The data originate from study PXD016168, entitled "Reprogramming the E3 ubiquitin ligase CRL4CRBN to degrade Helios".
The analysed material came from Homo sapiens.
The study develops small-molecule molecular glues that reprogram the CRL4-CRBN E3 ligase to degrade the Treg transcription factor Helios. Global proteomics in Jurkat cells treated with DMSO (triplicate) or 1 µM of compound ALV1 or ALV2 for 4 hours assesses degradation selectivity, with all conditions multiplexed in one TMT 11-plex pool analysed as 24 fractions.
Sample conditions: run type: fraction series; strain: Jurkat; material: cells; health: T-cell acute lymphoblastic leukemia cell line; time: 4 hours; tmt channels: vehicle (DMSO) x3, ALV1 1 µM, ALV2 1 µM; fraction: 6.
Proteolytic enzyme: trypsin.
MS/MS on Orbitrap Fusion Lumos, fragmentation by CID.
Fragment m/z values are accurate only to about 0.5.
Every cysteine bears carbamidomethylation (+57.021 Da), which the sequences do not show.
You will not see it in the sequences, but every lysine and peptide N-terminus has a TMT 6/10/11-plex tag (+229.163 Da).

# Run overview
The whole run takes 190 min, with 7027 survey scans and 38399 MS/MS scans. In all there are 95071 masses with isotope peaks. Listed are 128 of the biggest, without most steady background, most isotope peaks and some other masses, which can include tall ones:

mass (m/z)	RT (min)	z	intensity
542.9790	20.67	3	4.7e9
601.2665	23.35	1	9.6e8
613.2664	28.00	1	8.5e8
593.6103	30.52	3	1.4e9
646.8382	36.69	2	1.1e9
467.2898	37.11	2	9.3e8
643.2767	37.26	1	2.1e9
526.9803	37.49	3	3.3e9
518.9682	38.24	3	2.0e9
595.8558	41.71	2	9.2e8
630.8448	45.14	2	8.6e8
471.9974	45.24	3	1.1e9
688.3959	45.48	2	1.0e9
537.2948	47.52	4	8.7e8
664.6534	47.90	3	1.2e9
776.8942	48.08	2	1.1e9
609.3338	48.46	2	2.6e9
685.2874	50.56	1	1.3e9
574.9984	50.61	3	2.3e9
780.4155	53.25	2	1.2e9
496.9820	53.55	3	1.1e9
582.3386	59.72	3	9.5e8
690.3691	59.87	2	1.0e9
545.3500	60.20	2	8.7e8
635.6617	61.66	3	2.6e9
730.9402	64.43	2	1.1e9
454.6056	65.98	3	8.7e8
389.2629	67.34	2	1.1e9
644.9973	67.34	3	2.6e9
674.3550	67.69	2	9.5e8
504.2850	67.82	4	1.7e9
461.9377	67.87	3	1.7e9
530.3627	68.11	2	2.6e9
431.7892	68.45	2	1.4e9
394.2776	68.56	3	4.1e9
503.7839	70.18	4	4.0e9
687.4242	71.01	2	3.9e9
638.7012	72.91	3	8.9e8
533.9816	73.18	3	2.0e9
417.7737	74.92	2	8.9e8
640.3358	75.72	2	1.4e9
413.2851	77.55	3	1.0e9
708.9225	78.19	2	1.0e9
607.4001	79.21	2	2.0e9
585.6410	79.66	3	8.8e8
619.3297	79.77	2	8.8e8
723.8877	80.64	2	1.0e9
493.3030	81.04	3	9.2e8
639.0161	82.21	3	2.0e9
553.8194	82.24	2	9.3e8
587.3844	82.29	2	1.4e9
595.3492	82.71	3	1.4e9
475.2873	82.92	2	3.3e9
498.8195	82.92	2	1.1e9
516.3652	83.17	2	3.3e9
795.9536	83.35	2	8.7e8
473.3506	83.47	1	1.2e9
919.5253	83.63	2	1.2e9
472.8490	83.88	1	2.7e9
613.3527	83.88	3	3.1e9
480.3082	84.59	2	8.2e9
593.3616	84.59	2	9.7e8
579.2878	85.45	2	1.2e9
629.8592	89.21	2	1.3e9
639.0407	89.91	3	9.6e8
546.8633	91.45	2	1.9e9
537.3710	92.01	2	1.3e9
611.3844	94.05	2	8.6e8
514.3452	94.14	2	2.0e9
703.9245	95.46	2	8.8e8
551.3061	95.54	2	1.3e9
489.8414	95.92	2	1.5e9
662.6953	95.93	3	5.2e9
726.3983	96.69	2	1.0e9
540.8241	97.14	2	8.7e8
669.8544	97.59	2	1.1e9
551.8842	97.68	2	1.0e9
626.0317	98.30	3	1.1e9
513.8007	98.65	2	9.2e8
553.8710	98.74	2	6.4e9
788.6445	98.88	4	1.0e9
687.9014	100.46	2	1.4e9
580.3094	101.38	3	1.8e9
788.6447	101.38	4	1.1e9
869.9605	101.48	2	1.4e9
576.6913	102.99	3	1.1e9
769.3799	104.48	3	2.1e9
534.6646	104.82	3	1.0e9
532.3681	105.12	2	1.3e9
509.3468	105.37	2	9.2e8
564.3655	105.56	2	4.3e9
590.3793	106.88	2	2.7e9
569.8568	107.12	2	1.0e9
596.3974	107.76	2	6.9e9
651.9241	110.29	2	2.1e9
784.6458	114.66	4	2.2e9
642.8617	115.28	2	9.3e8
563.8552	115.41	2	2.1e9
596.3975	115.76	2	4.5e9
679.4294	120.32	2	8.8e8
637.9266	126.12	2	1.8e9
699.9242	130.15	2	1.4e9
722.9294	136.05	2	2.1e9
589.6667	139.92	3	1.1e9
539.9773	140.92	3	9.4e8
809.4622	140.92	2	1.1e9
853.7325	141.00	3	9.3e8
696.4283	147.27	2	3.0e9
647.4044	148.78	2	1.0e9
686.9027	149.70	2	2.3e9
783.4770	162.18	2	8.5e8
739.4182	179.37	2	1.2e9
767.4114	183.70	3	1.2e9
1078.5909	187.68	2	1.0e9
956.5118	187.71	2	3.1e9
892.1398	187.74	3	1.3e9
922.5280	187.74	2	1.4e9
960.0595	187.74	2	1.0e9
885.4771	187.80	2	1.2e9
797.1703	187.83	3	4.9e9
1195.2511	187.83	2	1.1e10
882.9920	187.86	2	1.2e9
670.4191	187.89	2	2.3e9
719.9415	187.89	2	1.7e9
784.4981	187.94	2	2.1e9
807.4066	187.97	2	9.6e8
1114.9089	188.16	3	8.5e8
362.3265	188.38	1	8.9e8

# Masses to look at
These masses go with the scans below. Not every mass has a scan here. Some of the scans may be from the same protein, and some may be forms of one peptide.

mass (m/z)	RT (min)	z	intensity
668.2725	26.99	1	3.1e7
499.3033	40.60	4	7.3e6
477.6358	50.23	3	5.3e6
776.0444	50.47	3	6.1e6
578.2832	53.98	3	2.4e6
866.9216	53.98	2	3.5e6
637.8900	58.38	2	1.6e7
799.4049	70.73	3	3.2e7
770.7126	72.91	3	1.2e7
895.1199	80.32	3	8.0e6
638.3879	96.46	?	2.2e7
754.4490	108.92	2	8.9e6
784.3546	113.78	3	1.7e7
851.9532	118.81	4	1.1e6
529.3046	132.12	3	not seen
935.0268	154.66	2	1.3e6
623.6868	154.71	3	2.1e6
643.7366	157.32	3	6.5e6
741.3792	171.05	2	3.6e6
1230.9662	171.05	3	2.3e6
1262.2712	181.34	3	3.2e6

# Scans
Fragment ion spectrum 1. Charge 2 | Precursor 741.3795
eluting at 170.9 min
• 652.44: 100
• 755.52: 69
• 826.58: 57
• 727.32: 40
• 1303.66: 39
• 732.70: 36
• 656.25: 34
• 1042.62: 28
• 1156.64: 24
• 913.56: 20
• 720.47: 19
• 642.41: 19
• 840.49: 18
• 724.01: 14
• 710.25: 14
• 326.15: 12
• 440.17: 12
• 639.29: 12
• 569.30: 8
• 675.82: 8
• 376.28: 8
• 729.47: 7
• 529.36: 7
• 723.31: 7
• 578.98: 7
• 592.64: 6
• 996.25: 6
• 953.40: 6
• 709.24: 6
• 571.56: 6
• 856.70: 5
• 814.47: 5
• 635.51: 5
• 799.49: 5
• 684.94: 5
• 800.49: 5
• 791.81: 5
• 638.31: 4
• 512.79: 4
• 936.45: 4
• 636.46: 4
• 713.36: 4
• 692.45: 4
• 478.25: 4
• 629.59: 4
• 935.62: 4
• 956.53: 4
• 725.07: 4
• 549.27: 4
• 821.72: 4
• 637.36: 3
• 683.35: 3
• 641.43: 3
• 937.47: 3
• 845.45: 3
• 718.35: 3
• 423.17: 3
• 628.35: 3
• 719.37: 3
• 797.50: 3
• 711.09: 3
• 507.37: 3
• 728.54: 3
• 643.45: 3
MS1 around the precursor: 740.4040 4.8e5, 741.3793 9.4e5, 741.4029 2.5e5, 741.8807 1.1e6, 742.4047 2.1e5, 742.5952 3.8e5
Peaks accounted for: b5+ at 755.52; b6+ at 826.58; y6+ at 727.32; b10+ at 1303.66; precursor-H2O++ at 732.70; y5+ at 656.25; b8+ at 1042.62; b9+ at 1156.64; b7+ at 913.56; b4+ at 642.41; y7+ at 840.49; y6-NH3+ at 710.25; y2+ at 326.15; y3+ at 440.17; y5-NH3+ at 639.29; y4+ at 569.30; b3+ at 529.36; y8+ at 953.40; y6-H2O+ at 709.24; y5-H2O+ at 638.31; y8-NH3+ at 936.45; y3-NH3+ at 423.17; y6-NH3+ M+1 at 711.09; b4+ M+1 at 643.45
Matches:
1) GLELIASENFC | 99%
Source protein: Serine hydroxymethyltransferase, mitochondrial (SHMT2, P34897)

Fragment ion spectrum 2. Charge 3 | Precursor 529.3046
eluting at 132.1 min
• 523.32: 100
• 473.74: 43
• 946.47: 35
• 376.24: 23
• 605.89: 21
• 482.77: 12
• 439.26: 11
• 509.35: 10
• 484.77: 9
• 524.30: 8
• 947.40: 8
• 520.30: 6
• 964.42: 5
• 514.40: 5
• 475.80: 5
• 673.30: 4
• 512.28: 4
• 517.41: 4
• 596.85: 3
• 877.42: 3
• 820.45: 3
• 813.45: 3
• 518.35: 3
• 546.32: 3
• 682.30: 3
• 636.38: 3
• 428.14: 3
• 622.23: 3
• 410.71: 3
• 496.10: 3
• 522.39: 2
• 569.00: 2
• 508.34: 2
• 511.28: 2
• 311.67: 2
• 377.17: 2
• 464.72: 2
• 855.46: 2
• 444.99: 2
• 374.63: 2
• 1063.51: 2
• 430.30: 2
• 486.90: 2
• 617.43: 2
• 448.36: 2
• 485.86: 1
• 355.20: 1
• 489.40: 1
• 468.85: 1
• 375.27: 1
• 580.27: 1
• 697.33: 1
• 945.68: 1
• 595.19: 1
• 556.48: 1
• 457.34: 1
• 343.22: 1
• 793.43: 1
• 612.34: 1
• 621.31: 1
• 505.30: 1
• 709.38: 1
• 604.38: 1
Peaks accounted for: y2+ at 523.32; b8-H2O++ at 473.74; b8-H2O+ at 946.47; y1+ at 376.24; b10++ at 605.89; b8++ at 482.77; b7++ at 439.26; y2+ M+1 at 524.30; b8-H2O+ M+1 at 947.40; b8+ at 964.42; b5+ at 673.30; b10-H2O++ at 596.85; b7+ at 877.42; b6+ at 820.45; b6++ at 410.71; y3++ at 311.67; y1+ M+1 at 377.17
Matches:
1) IGSGEFGSVFK | 99%
Source protein: Wee1-like protein kinase (WEE1, P30291)

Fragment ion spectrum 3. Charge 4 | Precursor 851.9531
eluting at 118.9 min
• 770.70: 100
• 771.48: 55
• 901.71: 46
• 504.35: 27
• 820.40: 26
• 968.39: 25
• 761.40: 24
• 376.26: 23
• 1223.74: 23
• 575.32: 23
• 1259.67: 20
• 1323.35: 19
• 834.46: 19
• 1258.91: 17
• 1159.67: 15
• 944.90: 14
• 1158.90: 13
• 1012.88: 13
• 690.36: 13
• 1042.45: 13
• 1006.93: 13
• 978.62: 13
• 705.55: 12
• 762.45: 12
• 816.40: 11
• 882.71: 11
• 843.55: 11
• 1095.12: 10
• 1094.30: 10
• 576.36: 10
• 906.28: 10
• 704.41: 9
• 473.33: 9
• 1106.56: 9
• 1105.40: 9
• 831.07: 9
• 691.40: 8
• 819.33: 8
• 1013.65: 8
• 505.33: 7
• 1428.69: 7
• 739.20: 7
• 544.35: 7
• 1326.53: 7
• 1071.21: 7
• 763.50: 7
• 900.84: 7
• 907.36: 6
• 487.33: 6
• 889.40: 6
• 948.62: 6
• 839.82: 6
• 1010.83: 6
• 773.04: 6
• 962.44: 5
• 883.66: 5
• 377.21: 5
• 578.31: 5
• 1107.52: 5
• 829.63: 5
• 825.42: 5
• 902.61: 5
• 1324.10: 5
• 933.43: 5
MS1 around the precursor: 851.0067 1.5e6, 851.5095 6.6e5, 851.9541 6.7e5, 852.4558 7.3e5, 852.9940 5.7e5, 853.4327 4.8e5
Peaks accounted for: b10++ at 770.70; y2+ at 504.35; y12++ at 820.40; y5+ at 761.40; y1+ at 376.26; y3+ at 575.32; b18++ at 1258.91; y16-H2O++ at 1159.67; b16++ at 1158.90; b14++ at 1012.88; b4+ at 690.36; y5+ M+1 at 762.45; b15++ at 1094.30; y3+ M+1 at 576.36; y4+ at 704.41; y2+ M+1 at 505.33; y2-NH3+ at 487.33; y6+ at 889.40; y1+ M+1 at 377.21; y14++ at 933.43
Matches:
1) TVM[+15.9949]IPGPQLKPEEEYEEAQGEAQK | 98%
Source protein: Large ribosomal subunit protein mL45 (MRPL45, Q9BRJ2)

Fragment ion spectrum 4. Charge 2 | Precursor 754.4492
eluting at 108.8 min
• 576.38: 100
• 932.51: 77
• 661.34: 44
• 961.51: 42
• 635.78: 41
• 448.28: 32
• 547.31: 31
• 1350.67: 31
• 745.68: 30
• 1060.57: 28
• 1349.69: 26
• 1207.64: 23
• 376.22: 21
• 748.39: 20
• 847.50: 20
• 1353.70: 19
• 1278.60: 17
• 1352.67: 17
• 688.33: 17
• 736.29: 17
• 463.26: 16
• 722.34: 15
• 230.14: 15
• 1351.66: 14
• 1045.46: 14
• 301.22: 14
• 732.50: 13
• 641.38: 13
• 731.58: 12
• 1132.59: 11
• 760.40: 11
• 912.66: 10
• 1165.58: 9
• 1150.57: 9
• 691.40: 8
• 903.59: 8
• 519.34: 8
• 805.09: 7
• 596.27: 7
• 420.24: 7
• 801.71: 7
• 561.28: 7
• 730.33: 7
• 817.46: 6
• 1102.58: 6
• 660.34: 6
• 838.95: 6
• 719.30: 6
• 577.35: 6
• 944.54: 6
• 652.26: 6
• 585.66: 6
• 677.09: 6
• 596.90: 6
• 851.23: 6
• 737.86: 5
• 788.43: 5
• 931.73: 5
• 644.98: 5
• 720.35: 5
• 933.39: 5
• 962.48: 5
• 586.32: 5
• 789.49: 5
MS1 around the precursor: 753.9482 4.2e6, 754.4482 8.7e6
Peaks accounted for: y3+ at 576.38; b7+ at 932.51; b4+ at 661.34; y7+ at 961.51; b2+ at 448.28; b3+ at 547.31; precursor-H2O++ at 745.68; y8+ at 1060.57; y9+ at 1207.64; y1+ at 376.22; y5+ at 748.39; y6+ at 847.50; y2+ at 463.26; b8+ at 1045.46; b1+ at 301.22; b9+ at 1132.59; b5+ at 760.40; y4+ at 691.40; a3+ at 519.34; a2+ at 420.24; y5-H2O+ at 730.33; b6+ at 817.46; y3+ M+1 at 577.35; y7-NH3+ at 944.54; b7+ M+1 at 933.39; y7+ M+1 at 962.48
Matches:
1) AFVNVGDLSK | 99%
Source protein: Zinc finger and BTB domain-containing protein 17 (ZBTB17, Q13105)

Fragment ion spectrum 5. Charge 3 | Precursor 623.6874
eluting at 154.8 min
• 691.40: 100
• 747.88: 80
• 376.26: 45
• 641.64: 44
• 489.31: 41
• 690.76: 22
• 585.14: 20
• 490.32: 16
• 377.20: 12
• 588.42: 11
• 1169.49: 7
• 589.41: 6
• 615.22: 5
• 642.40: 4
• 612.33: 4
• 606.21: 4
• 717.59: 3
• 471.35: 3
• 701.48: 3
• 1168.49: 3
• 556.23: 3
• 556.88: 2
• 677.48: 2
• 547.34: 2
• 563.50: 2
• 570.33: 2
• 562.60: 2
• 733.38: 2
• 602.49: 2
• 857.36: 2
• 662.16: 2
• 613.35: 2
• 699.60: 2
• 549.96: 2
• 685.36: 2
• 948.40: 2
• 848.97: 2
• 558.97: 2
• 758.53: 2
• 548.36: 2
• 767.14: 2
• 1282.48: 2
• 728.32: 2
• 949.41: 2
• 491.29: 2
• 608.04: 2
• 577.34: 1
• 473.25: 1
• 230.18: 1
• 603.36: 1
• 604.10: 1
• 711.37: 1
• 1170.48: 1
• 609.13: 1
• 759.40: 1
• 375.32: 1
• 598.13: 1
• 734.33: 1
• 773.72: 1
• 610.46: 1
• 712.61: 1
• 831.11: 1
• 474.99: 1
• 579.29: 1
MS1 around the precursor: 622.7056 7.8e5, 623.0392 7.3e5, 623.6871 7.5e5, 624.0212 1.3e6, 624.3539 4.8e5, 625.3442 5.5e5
Peaks accounted for: b11++ at 747.88; y1+ at 376.26; b9++ at 641.64; y2+ at 489.31; b10++ at 690.76; b8++ at 585.14; y2+ M+1 at 490.32; y1+ M+1 at 377.20; y3+ at 588.42; y3+ M+1 at 589.41; y2-H2O+ at 471.35; y4+ at 701.48; b8+ at 1168.49; b7++ at 556.23; b7-H2O++ at 547.34; y3-H2O+ at 570.33; b6+ at 948.40
Matches:
1) VTMEEEYGLVLK | 99%
Source protein: Cerebellar degeneration-related protein 2 (CDR2, Q01850)

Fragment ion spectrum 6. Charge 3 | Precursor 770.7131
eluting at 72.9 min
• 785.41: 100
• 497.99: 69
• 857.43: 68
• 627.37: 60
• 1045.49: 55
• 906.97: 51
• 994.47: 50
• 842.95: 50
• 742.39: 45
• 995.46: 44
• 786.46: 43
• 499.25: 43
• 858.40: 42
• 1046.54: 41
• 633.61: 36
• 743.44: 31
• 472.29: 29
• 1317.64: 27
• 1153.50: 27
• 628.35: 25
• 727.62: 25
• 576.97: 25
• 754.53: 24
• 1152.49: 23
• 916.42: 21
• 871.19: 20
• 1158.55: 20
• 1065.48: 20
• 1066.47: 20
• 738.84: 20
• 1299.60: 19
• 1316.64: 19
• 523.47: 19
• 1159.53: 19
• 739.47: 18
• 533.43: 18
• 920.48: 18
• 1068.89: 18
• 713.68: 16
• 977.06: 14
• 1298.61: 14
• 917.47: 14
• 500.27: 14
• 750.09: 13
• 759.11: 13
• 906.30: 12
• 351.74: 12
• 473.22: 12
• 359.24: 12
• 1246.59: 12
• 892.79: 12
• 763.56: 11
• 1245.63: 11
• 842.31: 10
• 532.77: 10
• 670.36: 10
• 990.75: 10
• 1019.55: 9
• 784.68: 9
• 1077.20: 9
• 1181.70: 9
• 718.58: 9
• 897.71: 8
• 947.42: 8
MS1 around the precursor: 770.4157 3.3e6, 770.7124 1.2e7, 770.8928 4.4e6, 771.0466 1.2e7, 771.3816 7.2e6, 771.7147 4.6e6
Peaks accounted for: b5+ at 785.41; y10++ at 497.99; y9+ at 857.43; y7+ at 627.37; b7+ at 1045.49; y10+ at 994.47; y8+ at 742.39; b5+ M+1 at 786.46; y5+ at 499.25; y9+ M+1 at 858.40; b7+ M+1 at 1046.54; y13++ at 633.61; b2+ at 472.29; y7+ M+1 at 628.35; b11++ at 727.62; y12++ at 576.97; y15-H2O++ at 754.53; y12+ at 1152.49; b6+ at 916.42; b14++ or y17++ at 871.19; b8+ at 1158.55; y11+ at 1065.48; b10+ at 1316.64; y11++ at 533.43; b10-H2O+ at 1298.61; b6+ M+1 at 917.47; y5+ M+1 at 500.27; b15++ at 906.30; b2+ M+1 at 473.22; b1+ at 359.24; y15++ at 763.56; b9+ at 1245.63; b13++ at 842.31; b4+ at 670.36; b17++ at 990.75; b11-H2O++ at 718.58
Matches:
1) ELPTDMELSAHDDGAPAGVR | 99%
Source protein: A-kinase anchor protein 13 (AKAP13, Q12802)

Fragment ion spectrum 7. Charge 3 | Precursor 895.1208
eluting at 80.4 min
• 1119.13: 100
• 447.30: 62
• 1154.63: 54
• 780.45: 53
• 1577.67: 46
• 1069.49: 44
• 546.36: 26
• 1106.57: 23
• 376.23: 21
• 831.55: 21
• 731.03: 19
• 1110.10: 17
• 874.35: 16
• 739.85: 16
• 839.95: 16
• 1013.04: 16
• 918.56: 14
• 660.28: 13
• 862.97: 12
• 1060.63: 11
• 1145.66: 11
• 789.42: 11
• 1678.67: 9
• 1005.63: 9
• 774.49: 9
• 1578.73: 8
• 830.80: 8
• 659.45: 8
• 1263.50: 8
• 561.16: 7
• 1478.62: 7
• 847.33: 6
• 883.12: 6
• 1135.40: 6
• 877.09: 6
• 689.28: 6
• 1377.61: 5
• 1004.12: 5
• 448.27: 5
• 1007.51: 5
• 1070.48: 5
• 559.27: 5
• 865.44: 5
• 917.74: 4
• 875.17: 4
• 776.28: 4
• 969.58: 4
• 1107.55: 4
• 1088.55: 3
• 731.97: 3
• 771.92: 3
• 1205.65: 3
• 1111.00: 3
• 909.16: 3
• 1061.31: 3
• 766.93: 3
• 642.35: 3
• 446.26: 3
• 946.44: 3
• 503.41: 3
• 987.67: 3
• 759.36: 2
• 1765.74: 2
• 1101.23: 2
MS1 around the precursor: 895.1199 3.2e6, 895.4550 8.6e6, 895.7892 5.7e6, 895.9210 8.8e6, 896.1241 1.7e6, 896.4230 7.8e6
Peaks accounted for: b19++ at 1119.13; y2+ at 447.30; b20++ at 1154.63; b12-H2O++ at 780.45; b12+ at 1577.67; b18++ at 1069.49; y3+ at 546.36; y9+ at 1106.57; y1+ at 376.23; y6+ at 831.55; b11-H2O++ at 731.03; b19-H2O++ at 1110.10; b14-H2O++ at 874.35; b11++ at 739.85; b13++ at 839.95; b17++ at 1013.04; y7+ at 918.56; b18-H2O++ at 1060.63; b20-H2O++ at 1145.66; b12++ at 789.42; b13+ at 1678.67; y8+ at 1005.63; y5+ at 774.49; b12+ M+1 at 1578.73; y4+ at 659.45; b9+ at 1263.50; b11+ at 1478.62; b6+ at 847.33; b8+ at 1135.40; b10+ at 1377.61; b17-H2O++ at 1004.12; y2+ M+1 at 448.27; b7+ at 1007.51; b5+ at 776.28; y9+ M+1 at 1107.55; y9-H2O+ at 1088.55; y10+ at 1205.65; y4-NH3+ at 642.35; b14+ at 1765.74
Matches:
1) LCADSACQQNTVTSSGDLVAK | 99%
Source protein: A-kinase anchor protein 13 (AKAP13, Q12802)

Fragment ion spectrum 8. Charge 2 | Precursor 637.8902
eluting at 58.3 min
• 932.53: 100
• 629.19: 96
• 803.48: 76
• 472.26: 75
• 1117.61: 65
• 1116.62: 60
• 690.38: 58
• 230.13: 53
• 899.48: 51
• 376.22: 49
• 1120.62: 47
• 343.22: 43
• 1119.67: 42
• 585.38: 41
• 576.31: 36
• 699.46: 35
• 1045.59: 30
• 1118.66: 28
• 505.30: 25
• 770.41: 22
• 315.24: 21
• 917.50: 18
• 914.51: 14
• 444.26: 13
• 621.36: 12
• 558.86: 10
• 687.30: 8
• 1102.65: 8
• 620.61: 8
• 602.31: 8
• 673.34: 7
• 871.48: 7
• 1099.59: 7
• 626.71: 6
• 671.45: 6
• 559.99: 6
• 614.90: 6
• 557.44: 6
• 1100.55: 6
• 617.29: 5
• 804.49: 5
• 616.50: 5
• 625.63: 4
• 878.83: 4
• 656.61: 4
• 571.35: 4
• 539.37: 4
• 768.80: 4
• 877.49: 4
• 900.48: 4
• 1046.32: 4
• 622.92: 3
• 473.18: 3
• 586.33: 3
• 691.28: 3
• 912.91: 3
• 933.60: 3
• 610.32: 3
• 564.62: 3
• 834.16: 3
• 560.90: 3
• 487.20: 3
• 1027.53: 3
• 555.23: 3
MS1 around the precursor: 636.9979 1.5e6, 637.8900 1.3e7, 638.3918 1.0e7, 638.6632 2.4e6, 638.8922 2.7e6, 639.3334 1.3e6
Peaks accounted for: y6+ at 932.53; precursor-H2O++ at 629.19; y5+ at 803.48; b2+ at 472.26; y4+ at 690.38; b6+ at 899.48; y1+ at 376.22; b1+ at 343.22; b3+ at 585.38; y3+ at 576.31; b4+ at 699.46; y2+ at 505.30; b5+ at 770.41; a1+ at 315.24; y6-H2O+ at 914.51; a2+ at 444.26; y4-NH3+ at 673.34; a6+ at 871.48; a4+ at 671.45; a3+ at 557.44; y5+ M+1 at 804.49; b6+ M+1 at 900.48; b2+ M+1 at 473.18; b3+ M+1 at 586.33; y4+ M+1 at 691.28; y6+ M+1 at 933.60; y2-H2O+ at 487.20
Matches:
1) IELNAEK | 90%
2) LELNAEK | 10%
Source protein: Wee1-like protein kinase (WEE1, P30291) (or a close relative)

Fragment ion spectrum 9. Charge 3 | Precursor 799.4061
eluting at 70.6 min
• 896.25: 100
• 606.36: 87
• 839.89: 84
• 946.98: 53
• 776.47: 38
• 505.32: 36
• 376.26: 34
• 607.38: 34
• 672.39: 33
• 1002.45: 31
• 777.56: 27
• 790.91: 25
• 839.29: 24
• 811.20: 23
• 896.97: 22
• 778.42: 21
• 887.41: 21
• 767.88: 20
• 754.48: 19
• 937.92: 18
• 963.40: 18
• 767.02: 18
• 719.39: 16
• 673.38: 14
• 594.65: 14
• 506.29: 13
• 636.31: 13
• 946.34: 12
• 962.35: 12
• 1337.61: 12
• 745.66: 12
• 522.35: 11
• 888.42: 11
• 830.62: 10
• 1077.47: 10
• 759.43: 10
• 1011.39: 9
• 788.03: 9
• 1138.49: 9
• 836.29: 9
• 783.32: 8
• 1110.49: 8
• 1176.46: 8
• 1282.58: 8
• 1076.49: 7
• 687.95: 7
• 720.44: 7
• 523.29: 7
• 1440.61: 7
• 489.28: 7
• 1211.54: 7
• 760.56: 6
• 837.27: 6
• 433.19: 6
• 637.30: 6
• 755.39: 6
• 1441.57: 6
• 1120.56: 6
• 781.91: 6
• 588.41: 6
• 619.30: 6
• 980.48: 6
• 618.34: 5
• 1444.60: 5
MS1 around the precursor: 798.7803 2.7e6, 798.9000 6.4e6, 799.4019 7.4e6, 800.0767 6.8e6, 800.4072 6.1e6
Peaks accounted for: b14++ at 896.25; y3+ at 606.36; y5+ at 776.47; y2+ at 505.32; y1+ at 376.26; y3+ M+1 at 607.38; b4+ at 672.39; b13++ at 839.29; b6+ at 887.41; b11++ at 754.48; y4+ at 719.39; b4+ M+1 at 673.38; y2+ M+1 at 506.29; b15++ at 946.34; b6+ M+1 at 888.42; b13-H2O++ at 830.62; b5+ at 759.43; b16++ at 1011.39; b8+ at 1176.46; b10-H2O++ at 687.95; y4+ M+1 at 720.44; y3-H2O+ at 588.41
Matches:
1) SNQISQCESEDLGITEK | 99%
Source protein: Protein TASOR 2 (TASOR2, Q5VWN6)

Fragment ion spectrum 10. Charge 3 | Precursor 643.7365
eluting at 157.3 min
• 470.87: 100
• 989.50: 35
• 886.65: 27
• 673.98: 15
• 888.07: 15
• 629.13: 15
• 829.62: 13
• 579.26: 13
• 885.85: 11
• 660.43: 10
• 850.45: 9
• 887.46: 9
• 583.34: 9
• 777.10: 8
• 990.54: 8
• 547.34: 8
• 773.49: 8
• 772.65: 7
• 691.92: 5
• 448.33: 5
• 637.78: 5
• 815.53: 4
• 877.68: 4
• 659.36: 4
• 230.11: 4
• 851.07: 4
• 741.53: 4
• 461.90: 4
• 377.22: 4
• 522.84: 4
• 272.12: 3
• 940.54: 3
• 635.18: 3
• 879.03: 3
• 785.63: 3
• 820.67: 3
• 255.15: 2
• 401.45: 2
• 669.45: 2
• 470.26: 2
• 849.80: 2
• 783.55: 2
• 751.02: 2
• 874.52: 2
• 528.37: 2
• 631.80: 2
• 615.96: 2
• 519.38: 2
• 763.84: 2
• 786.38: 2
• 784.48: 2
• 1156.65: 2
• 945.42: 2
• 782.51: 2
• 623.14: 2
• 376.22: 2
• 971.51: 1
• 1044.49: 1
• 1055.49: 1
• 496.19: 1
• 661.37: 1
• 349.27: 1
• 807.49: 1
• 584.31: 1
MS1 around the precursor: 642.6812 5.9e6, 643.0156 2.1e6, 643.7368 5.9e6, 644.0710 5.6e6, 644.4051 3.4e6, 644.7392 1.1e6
Peaks accounted for: y6++ at 470.87; b7+ at 989.50; b8++ at 673.98; b11++ at 829.62; y8++ at 579.26; b4+ at 660.43; y5+ at 583.34; y12++ at 777.10; b7+ M+1 at 990.54; b3+ at 547.34; b5+ at 773.49; y10++ at 691.92; b2+ at 448.33; y11++ at 741.53; b1+ at 377.22; y2+ at 272.12; y6+ at 940.54; y2-NH3+ at 255.15; b6+ at 874.52; y7++ at 528.37; y8+ at 1156.65; b4+ M+1 at 661.37; y5+ M+1 at 584.31
Matches:
1) FAVLLTDKPTIPR | 99%
Source protein: Protein TASOR 2 (TASOR2, Q5VWN6)

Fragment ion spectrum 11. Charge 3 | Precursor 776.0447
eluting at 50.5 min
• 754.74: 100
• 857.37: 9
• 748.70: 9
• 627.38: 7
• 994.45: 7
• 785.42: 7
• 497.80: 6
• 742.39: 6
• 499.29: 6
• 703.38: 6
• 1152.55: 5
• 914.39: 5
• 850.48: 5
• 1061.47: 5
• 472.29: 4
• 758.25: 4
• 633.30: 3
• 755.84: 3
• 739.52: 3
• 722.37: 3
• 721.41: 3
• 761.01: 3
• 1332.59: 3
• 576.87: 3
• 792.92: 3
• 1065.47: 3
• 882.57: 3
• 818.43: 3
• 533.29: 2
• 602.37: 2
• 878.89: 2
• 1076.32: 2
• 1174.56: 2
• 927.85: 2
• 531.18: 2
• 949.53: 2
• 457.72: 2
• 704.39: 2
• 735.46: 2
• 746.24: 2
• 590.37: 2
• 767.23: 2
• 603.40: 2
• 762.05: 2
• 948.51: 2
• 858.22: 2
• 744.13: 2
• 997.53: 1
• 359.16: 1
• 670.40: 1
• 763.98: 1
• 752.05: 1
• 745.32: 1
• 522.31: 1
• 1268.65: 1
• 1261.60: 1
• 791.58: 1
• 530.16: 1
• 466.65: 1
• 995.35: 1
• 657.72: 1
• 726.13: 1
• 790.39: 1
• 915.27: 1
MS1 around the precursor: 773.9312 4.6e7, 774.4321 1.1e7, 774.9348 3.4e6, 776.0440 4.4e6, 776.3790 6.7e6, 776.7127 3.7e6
Relative to scan 6, the neutral mass is about 15.99 Da heavier. Shared peaks include scan 6's y9+, y10+, y10++, y11+, y11++, y12+, y12++ and y13++. Moved by the same mass, divided by the ion's charge: scan 6's b7+ to 1061.47, b8+ to 1174.56, b10+ to 1332.59, b13++ to 850.48.
Peaks accounted for: y9+ at 857.37; y7+ at 627.38; y10+ at 994.45; b5+ at 785.42; y10++ at 497.80; y8+ at 742.39; y5+ at 499.29; y12+ at 1152.55; b13++ at 850.48; b7+ at 1061.47; b2+ at 472.29; y13++ at 633.30; b10+ at 1332.59; y12++ at 576.87; b12++ at 792.92; y11+ at 1065.47; y11++ at 533.29; b14++ at 878.89; b8+ at 1174.56; y18++ at 927.85; y9+ M+1 at 858.22; y10+ M+1 at 995.35
Matches:
1) ELPTDM[+15.9949]ELSAHDDGAPAGVR | 99%
Source protein: A-kinase anchor protein 13 (AKAP13, Q12802)

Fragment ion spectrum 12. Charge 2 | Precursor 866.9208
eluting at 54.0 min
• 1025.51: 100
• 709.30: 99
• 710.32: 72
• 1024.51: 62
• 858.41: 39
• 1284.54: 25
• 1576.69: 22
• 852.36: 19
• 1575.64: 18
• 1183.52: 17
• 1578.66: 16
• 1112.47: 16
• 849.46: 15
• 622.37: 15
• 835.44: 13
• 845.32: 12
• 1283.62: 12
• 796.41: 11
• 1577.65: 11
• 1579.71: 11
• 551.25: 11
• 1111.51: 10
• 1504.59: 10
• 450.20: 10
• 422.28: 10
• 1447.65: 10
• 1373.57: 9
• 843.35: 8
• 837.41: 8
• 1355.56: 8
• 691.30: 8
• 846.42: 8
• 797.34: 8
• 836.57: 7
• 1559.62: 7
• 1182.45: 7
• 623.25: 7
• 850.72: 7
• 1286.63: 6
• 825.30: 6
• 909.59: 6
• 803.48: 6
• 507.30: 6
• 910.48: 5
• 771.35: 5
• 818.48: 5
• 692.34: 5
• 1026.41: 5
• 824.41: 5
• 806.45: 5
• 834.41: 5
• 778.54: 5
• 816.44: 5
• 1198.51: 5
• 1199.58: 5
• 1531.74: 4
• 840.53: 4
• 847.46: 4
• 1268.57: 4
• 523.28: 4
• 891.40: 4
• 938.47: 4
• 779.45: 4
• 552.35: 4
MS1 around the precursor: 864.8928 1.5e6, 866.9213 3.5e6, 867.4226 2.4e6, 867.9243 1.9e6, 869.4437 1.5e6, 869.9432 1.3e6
Peaks accounted for: y6+ at 709.30; y9+ at 1024.51; precursor-H2O++ at 858.41; b4+ or y5+ at 622.37; y12+ at 1283.62; b6+ at 796.41; b3+ at 551.25; y10+ or b9+ at 1111.51; b2+ at 450.20; a2+ at 422.28; b6+ M+1 at 797.34; y11+ at 1182.45; b7+ at 909.59; y7+ at 824.41; y7-H2O+ at 806.45; b6-H2O+ at 778.54; b10+ at 1198.51; b11-NH3+ at 1268.57; a3+ at 523.28; b7-H2O+ at 891.40; b3+ M+1 at 552.35
Matches:
1) GYTASSLDSSSSWR | 99%
Source protein: Protein TASOR 2 (TASOR2, Q5VWN6)

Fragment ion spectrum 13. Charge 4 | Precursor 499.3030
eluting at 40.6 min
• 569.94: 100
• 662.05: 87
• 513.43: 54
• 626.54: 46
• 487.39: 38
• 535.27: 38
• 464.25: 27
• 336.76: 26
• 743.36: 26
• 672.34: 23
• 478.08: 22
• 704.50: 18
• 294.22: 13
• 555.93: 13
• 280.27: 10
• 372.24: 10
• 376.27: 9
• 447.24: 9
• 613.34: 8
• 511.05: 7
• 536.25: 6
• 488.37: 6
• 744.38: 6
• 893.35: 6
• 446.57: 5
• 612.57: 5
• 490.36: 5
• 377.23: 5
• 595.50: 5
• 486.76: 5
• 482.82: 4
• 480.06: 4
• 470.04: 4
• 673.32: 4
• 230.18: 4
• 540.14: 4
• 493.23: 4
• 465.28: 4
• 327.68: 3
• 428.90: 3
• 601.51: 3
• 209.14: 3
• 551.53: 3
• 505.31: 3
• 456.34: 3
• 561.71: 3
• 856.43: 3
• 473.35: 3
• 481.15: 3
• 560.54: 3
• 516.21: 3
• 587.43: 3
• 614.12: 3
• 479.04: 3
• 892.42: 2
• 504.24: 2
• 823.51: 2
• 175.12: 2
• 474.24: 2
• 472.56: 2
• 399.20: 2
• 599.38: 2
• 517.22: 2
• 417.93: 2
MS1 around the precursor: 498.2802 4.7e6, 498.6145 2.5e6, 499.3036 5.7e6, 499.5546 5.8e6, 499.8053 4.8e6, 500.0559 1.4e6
Peaks accounted for: b7++ at 569.94; b9++ at 662.05; b6++ at 513.43; b8++ at 626.54; b10+++ at 487.39; y5+ at 535.27; y4+ at 464.25; y6++ at 336.76; y7+ at 743.36; y6+ at 672.34; y14++ at 704.50; b1++ at 294.22; y7++ at 372.24; y4-NH3+ at 447.24; y5+ M+1 at 536.25; y7+ M+1 at 744.38; y6+ M+1 at 673.32; y4+ M+1 at 465.28; y8++ at 428.90; y8+ at 856.43; b1+ at 587.43; y1+ at 175.12; y12++ at 599.38
Matches:
1) KPIGGNIIAHASTTR | 99%
Source protein: DNA repair protein RAD51 homolog 1 (RAD51, Q06609)

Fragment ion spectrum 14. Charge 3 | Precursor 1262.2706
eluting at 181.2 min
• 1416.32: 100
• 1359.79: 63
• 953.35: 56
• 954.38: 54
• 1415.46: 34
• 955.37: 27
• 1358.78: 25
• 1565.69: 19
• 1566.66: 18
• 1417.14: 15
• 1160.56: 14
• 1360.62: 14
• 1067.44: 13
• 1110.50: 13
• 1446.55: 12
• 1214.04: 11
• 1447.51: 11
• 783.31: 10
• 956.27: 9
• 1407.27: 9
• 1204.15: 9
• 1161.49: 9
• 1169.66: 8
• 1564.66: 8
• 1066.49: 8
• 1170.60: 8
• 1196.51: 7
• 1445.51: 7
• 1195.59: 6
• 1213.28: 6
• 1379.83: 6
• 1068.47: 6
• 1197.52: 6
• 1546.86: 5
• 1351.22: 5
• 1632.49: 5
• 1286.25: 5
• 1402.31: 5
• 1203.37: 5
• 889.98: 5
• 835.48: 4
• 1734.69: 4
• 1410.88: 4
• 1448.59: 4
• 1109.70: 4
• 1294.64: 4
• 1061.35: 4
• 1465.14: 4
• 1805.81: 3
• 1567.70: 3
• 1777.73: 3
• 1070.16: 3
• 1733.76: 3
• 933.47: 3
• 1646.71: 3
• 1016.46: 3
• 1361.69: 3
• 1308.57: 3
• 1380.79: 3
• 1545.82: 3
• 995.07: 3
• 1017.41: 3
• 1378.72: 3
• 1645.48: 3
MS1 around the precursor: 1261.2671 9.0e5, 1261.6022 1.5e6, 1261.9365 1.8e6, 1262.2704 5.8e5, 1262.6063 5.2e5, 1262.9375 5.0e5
Peaks accounted for: y8+ at 953.35; b23++ at 1415.46; y11+ or b22++ at 1358.78; b12+ at 1565.69; b12+ M+1 at 1566.66; b19-H2O++ at 1160.56; b12++ at 783.31; b20-H2O++ at 1204.15; b19++ at 1169.66; y9+ at 1066.49; y12+ at 1445.51; y10+ at 1195.59; b20++ at 1213.28; b10+ at 1379.83; y19++ at 1109.70; b21++ at 1294.64; b14+ at 1777.73; b9+ at 1308.57; b10+ M+1 at 1380.79; b25++ at 1545.82
Matches:
1) LHQLLTEEN[+0.9840]AGEPDSWSSLSYEIPYGDCSVR as its M+2 isotope | 50%
2) LHQLLTEENAGEPDSWSSLSYEIPYGDCSVR as its M+3 isotope | 25%
3) LHQ[+0.9840]LLTEENAGEPDSWSSLSYEIPYGDCSVR as its M+2 isotope | 10%
Source protein: A-kinase anchor protein 13 (AKAP13, Q12802)

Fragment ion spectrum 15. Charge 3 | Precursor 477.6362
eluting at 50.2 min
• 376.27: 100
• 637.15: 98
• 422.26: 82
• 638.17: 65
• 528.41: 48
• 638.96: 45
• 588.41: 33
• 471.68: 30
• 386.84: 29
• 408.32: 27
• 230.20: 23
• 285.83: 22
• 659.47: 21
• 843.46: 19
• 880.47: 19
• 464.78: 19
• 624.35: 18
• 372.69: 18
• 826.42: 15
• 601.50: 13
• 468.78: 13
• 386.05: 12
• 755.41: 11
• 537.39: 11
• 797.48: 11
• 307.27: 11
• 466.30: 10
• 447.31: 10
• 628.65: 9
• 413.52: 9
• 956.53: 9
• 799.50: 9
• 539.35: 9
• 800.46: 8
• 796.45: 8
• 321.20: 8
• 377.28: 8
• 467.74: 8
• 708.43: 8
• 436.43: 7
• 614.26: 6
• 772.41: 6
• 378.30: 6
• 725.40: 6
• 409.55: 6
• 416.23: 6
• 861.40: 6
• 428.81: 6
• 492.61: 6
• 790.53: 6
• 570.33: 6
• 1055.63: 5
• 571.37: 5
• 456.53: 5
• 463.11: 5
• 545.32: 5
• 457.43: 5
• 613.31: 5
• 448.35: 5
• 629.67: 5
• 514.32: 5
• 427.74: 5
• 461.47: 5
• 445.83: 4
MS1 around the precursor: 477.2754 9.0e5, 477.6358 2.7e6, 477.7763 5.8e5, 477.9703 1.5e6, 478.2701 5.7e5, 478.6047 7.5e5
Peaks accounted for: y1+ at 376.27; b6++ at 422.26; b8++ at 528.41; y3+ at 588.41; precursor-H2O+++ at 471.68; b5++ at 386.84; b3++ at 285.83; y4+ at 659.47; b6+ at 843.46; b4-NH3+ at 624.35; b6-NH3+ at 826.42; b5-NH3+ at 755.41; b7+ at 956.53; b4++ at 321.20; y1+ M+1 at 377.28; b5+ at 772.41; y6+ at 861.40; y5+ at 790.53; b3+ at 570.33; b8+ at 1055.63; y8-H2O++ at 514.32
Matches:
1) RPSAMALVK | 99%
Source protein: Wee1-like protein kinase (WEE1, P30291)

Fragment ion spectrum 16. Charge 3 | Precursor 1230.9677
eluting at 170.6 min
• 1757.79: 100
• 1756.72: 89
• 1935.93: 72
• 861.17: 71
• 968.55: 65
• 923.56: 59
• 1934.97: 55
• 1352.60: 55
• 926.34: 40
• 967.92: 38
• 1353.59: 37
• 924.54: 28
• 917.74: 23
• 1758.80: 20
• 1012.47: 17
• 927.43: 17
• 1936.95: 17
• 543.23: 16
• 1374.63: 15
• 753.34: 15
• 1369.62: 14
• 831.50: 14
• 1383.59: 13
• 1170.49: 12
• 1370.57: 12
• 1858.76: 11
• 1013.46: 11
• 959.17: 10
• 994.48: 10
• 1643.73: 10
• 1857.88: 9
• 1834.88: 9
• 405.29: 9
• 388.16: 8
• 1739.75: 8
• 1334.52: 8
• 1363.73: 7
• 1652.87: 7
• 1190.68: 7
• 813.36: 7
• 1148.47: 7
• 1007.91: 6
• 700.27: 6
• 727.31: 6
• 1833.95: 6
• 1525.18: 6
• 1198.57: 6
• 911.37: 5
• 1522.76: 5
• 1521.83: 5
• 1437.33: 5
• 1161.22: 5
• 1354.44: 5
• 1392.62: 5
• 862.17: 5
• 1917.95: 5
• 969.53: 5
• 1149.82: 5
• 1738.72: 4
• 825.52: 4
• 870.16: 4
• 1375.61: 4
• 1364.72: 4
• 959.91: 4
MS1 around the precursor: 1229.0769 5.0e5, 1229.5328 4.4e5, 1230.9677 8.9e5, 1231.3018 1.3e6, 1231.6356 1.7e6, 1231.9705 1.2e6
Peaks accounted for: y19+ M+1 at 1757.79; y19+ at 1756.72; b17+ M+1 at 1935.93; b15++ at 861.17; b7+ at 923.56; b17+ at 1934.97; y15+ at 1352.60; y10+ at 926.34; b17++ at 967.92; y15+ M+1 at 1353.59; b7+ M+1 at 924.54; b16++ at 917.74; y22-H2O++ at 1012.47; y10+ M+1 at 927.43; b3+ at 543.23; b26-H2O++ or b26-NH3++ at 1374.63; b5+ at 753.34; b26++ at 1383.59; b21++ at 1170.49; y20+ M+1 at 1858.76; b32-H2O++ or b32-NH3++ at 1643.73; y20+ at 1857.88; y4+ at 388.16; y19-NH3+ at 1739.75; y15-H2O+ at 1334.52; b11+ at 1363.73; b9+ at 1148.47; y8+ at 700.27; b16+ at 1833.95; b13+ M+1 at 1522.76; b13+ at 1521.83; b21-H2O++ at 1161.22; b17-NH3+ at 1917.95; y19-H2O+ at 1738.72; b14++ at 825.52; b11+ M+1 at 1364.72
Matches:
1) SPEPLGLPQSQSAQALTPPPIPNGSAPEGPASPGSQ | 90%
Source protein: Serine/threonine-protein phosphatase 6 regulatory subunit 1 (PPP6R1, Q9UPN7)

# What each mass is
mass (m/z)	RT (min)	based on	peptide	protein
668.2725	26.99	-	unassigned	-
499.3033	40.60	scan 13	KPIGGNIIAHASTTR	RAD51
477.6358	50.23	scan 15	RPSAMALVK	WEE1
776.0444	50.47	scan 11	ELPTDM[+15.9949]ELSAHDDGAPAGVR	AKAP13
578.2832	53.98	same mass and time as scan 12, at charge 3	GYTASSLDSSSSWR	TASOR2
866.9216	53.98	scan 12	GYTASSLDSSSSWR	TASOR2
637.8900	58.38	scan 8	IELNAEK	WEE1 (or a close relative)
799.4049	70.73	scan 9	SNQISQCESEDLGITEK	TASOR2
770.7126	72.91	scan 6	ELPTDMELSAHDDGAPAGVR	AKAP13
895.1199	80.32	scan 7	LCADSACQQNTVTSSGDLVAK	AKAP13
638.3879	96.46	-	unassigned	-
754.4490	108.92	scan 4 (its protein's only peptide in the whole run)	AFVNVGDLSK	ZBTB17 (rests on one peptide)
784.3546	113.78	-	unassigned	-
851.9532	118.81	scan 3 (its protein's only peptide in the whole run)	TVM[+15.9949]IPGPQLKPEEEYEEAQGEAQK	MRPL45 (rests on one peptide)
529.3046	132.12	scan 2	IGSGEFGSVFK	WEE1
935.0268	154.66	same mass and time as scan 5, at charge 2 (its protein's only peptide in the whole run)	VTMEEEYGLVLK	CDR2 (rests on one peptide)
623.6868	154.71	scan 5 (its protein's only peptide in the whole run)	VTMEEEYGLVLK	CDR2 (rests on one peptide)
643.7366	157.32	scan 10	FAVLLTDKPTIPR	TASOR2
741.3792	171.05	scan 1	GLELIASENFC	SHMT2
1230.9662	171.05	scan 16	SPEPLGLPQSQSAQALTPPPIPNGSAPEGPASPGSQ	PPP6R1
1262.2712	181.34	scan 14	LHQLLTEEN[+0.9840]AGEPDSWSSLSYEIPYGDCSVR as its M+2 isotope (uncertain)	AKAP13

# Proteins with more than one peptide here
- Scans 2, 8 and 15: 3 peptides of Wee1-like protein kinase (WEE1, P30291). These scans cover residues 305-315, 557-565 and 582-588 of its 646 residues. 1 of the peptides could also come from a close relative.
- Scans 6, 7, 11 and 14: 3 peptides of A-kinase anchor protein 13 (AKAP13, Q12802). These scans cover residues 215-245, 661-681 and 1194-1213 of its 2813 residues.
- Scans 9, 10 and 12: 3 peptides of Protein TASOR 2 (TASOR2, Q5VWN6). These scans cover residues 1435-1451, 2057-2070 and 2386-2398 of its 2430 residues.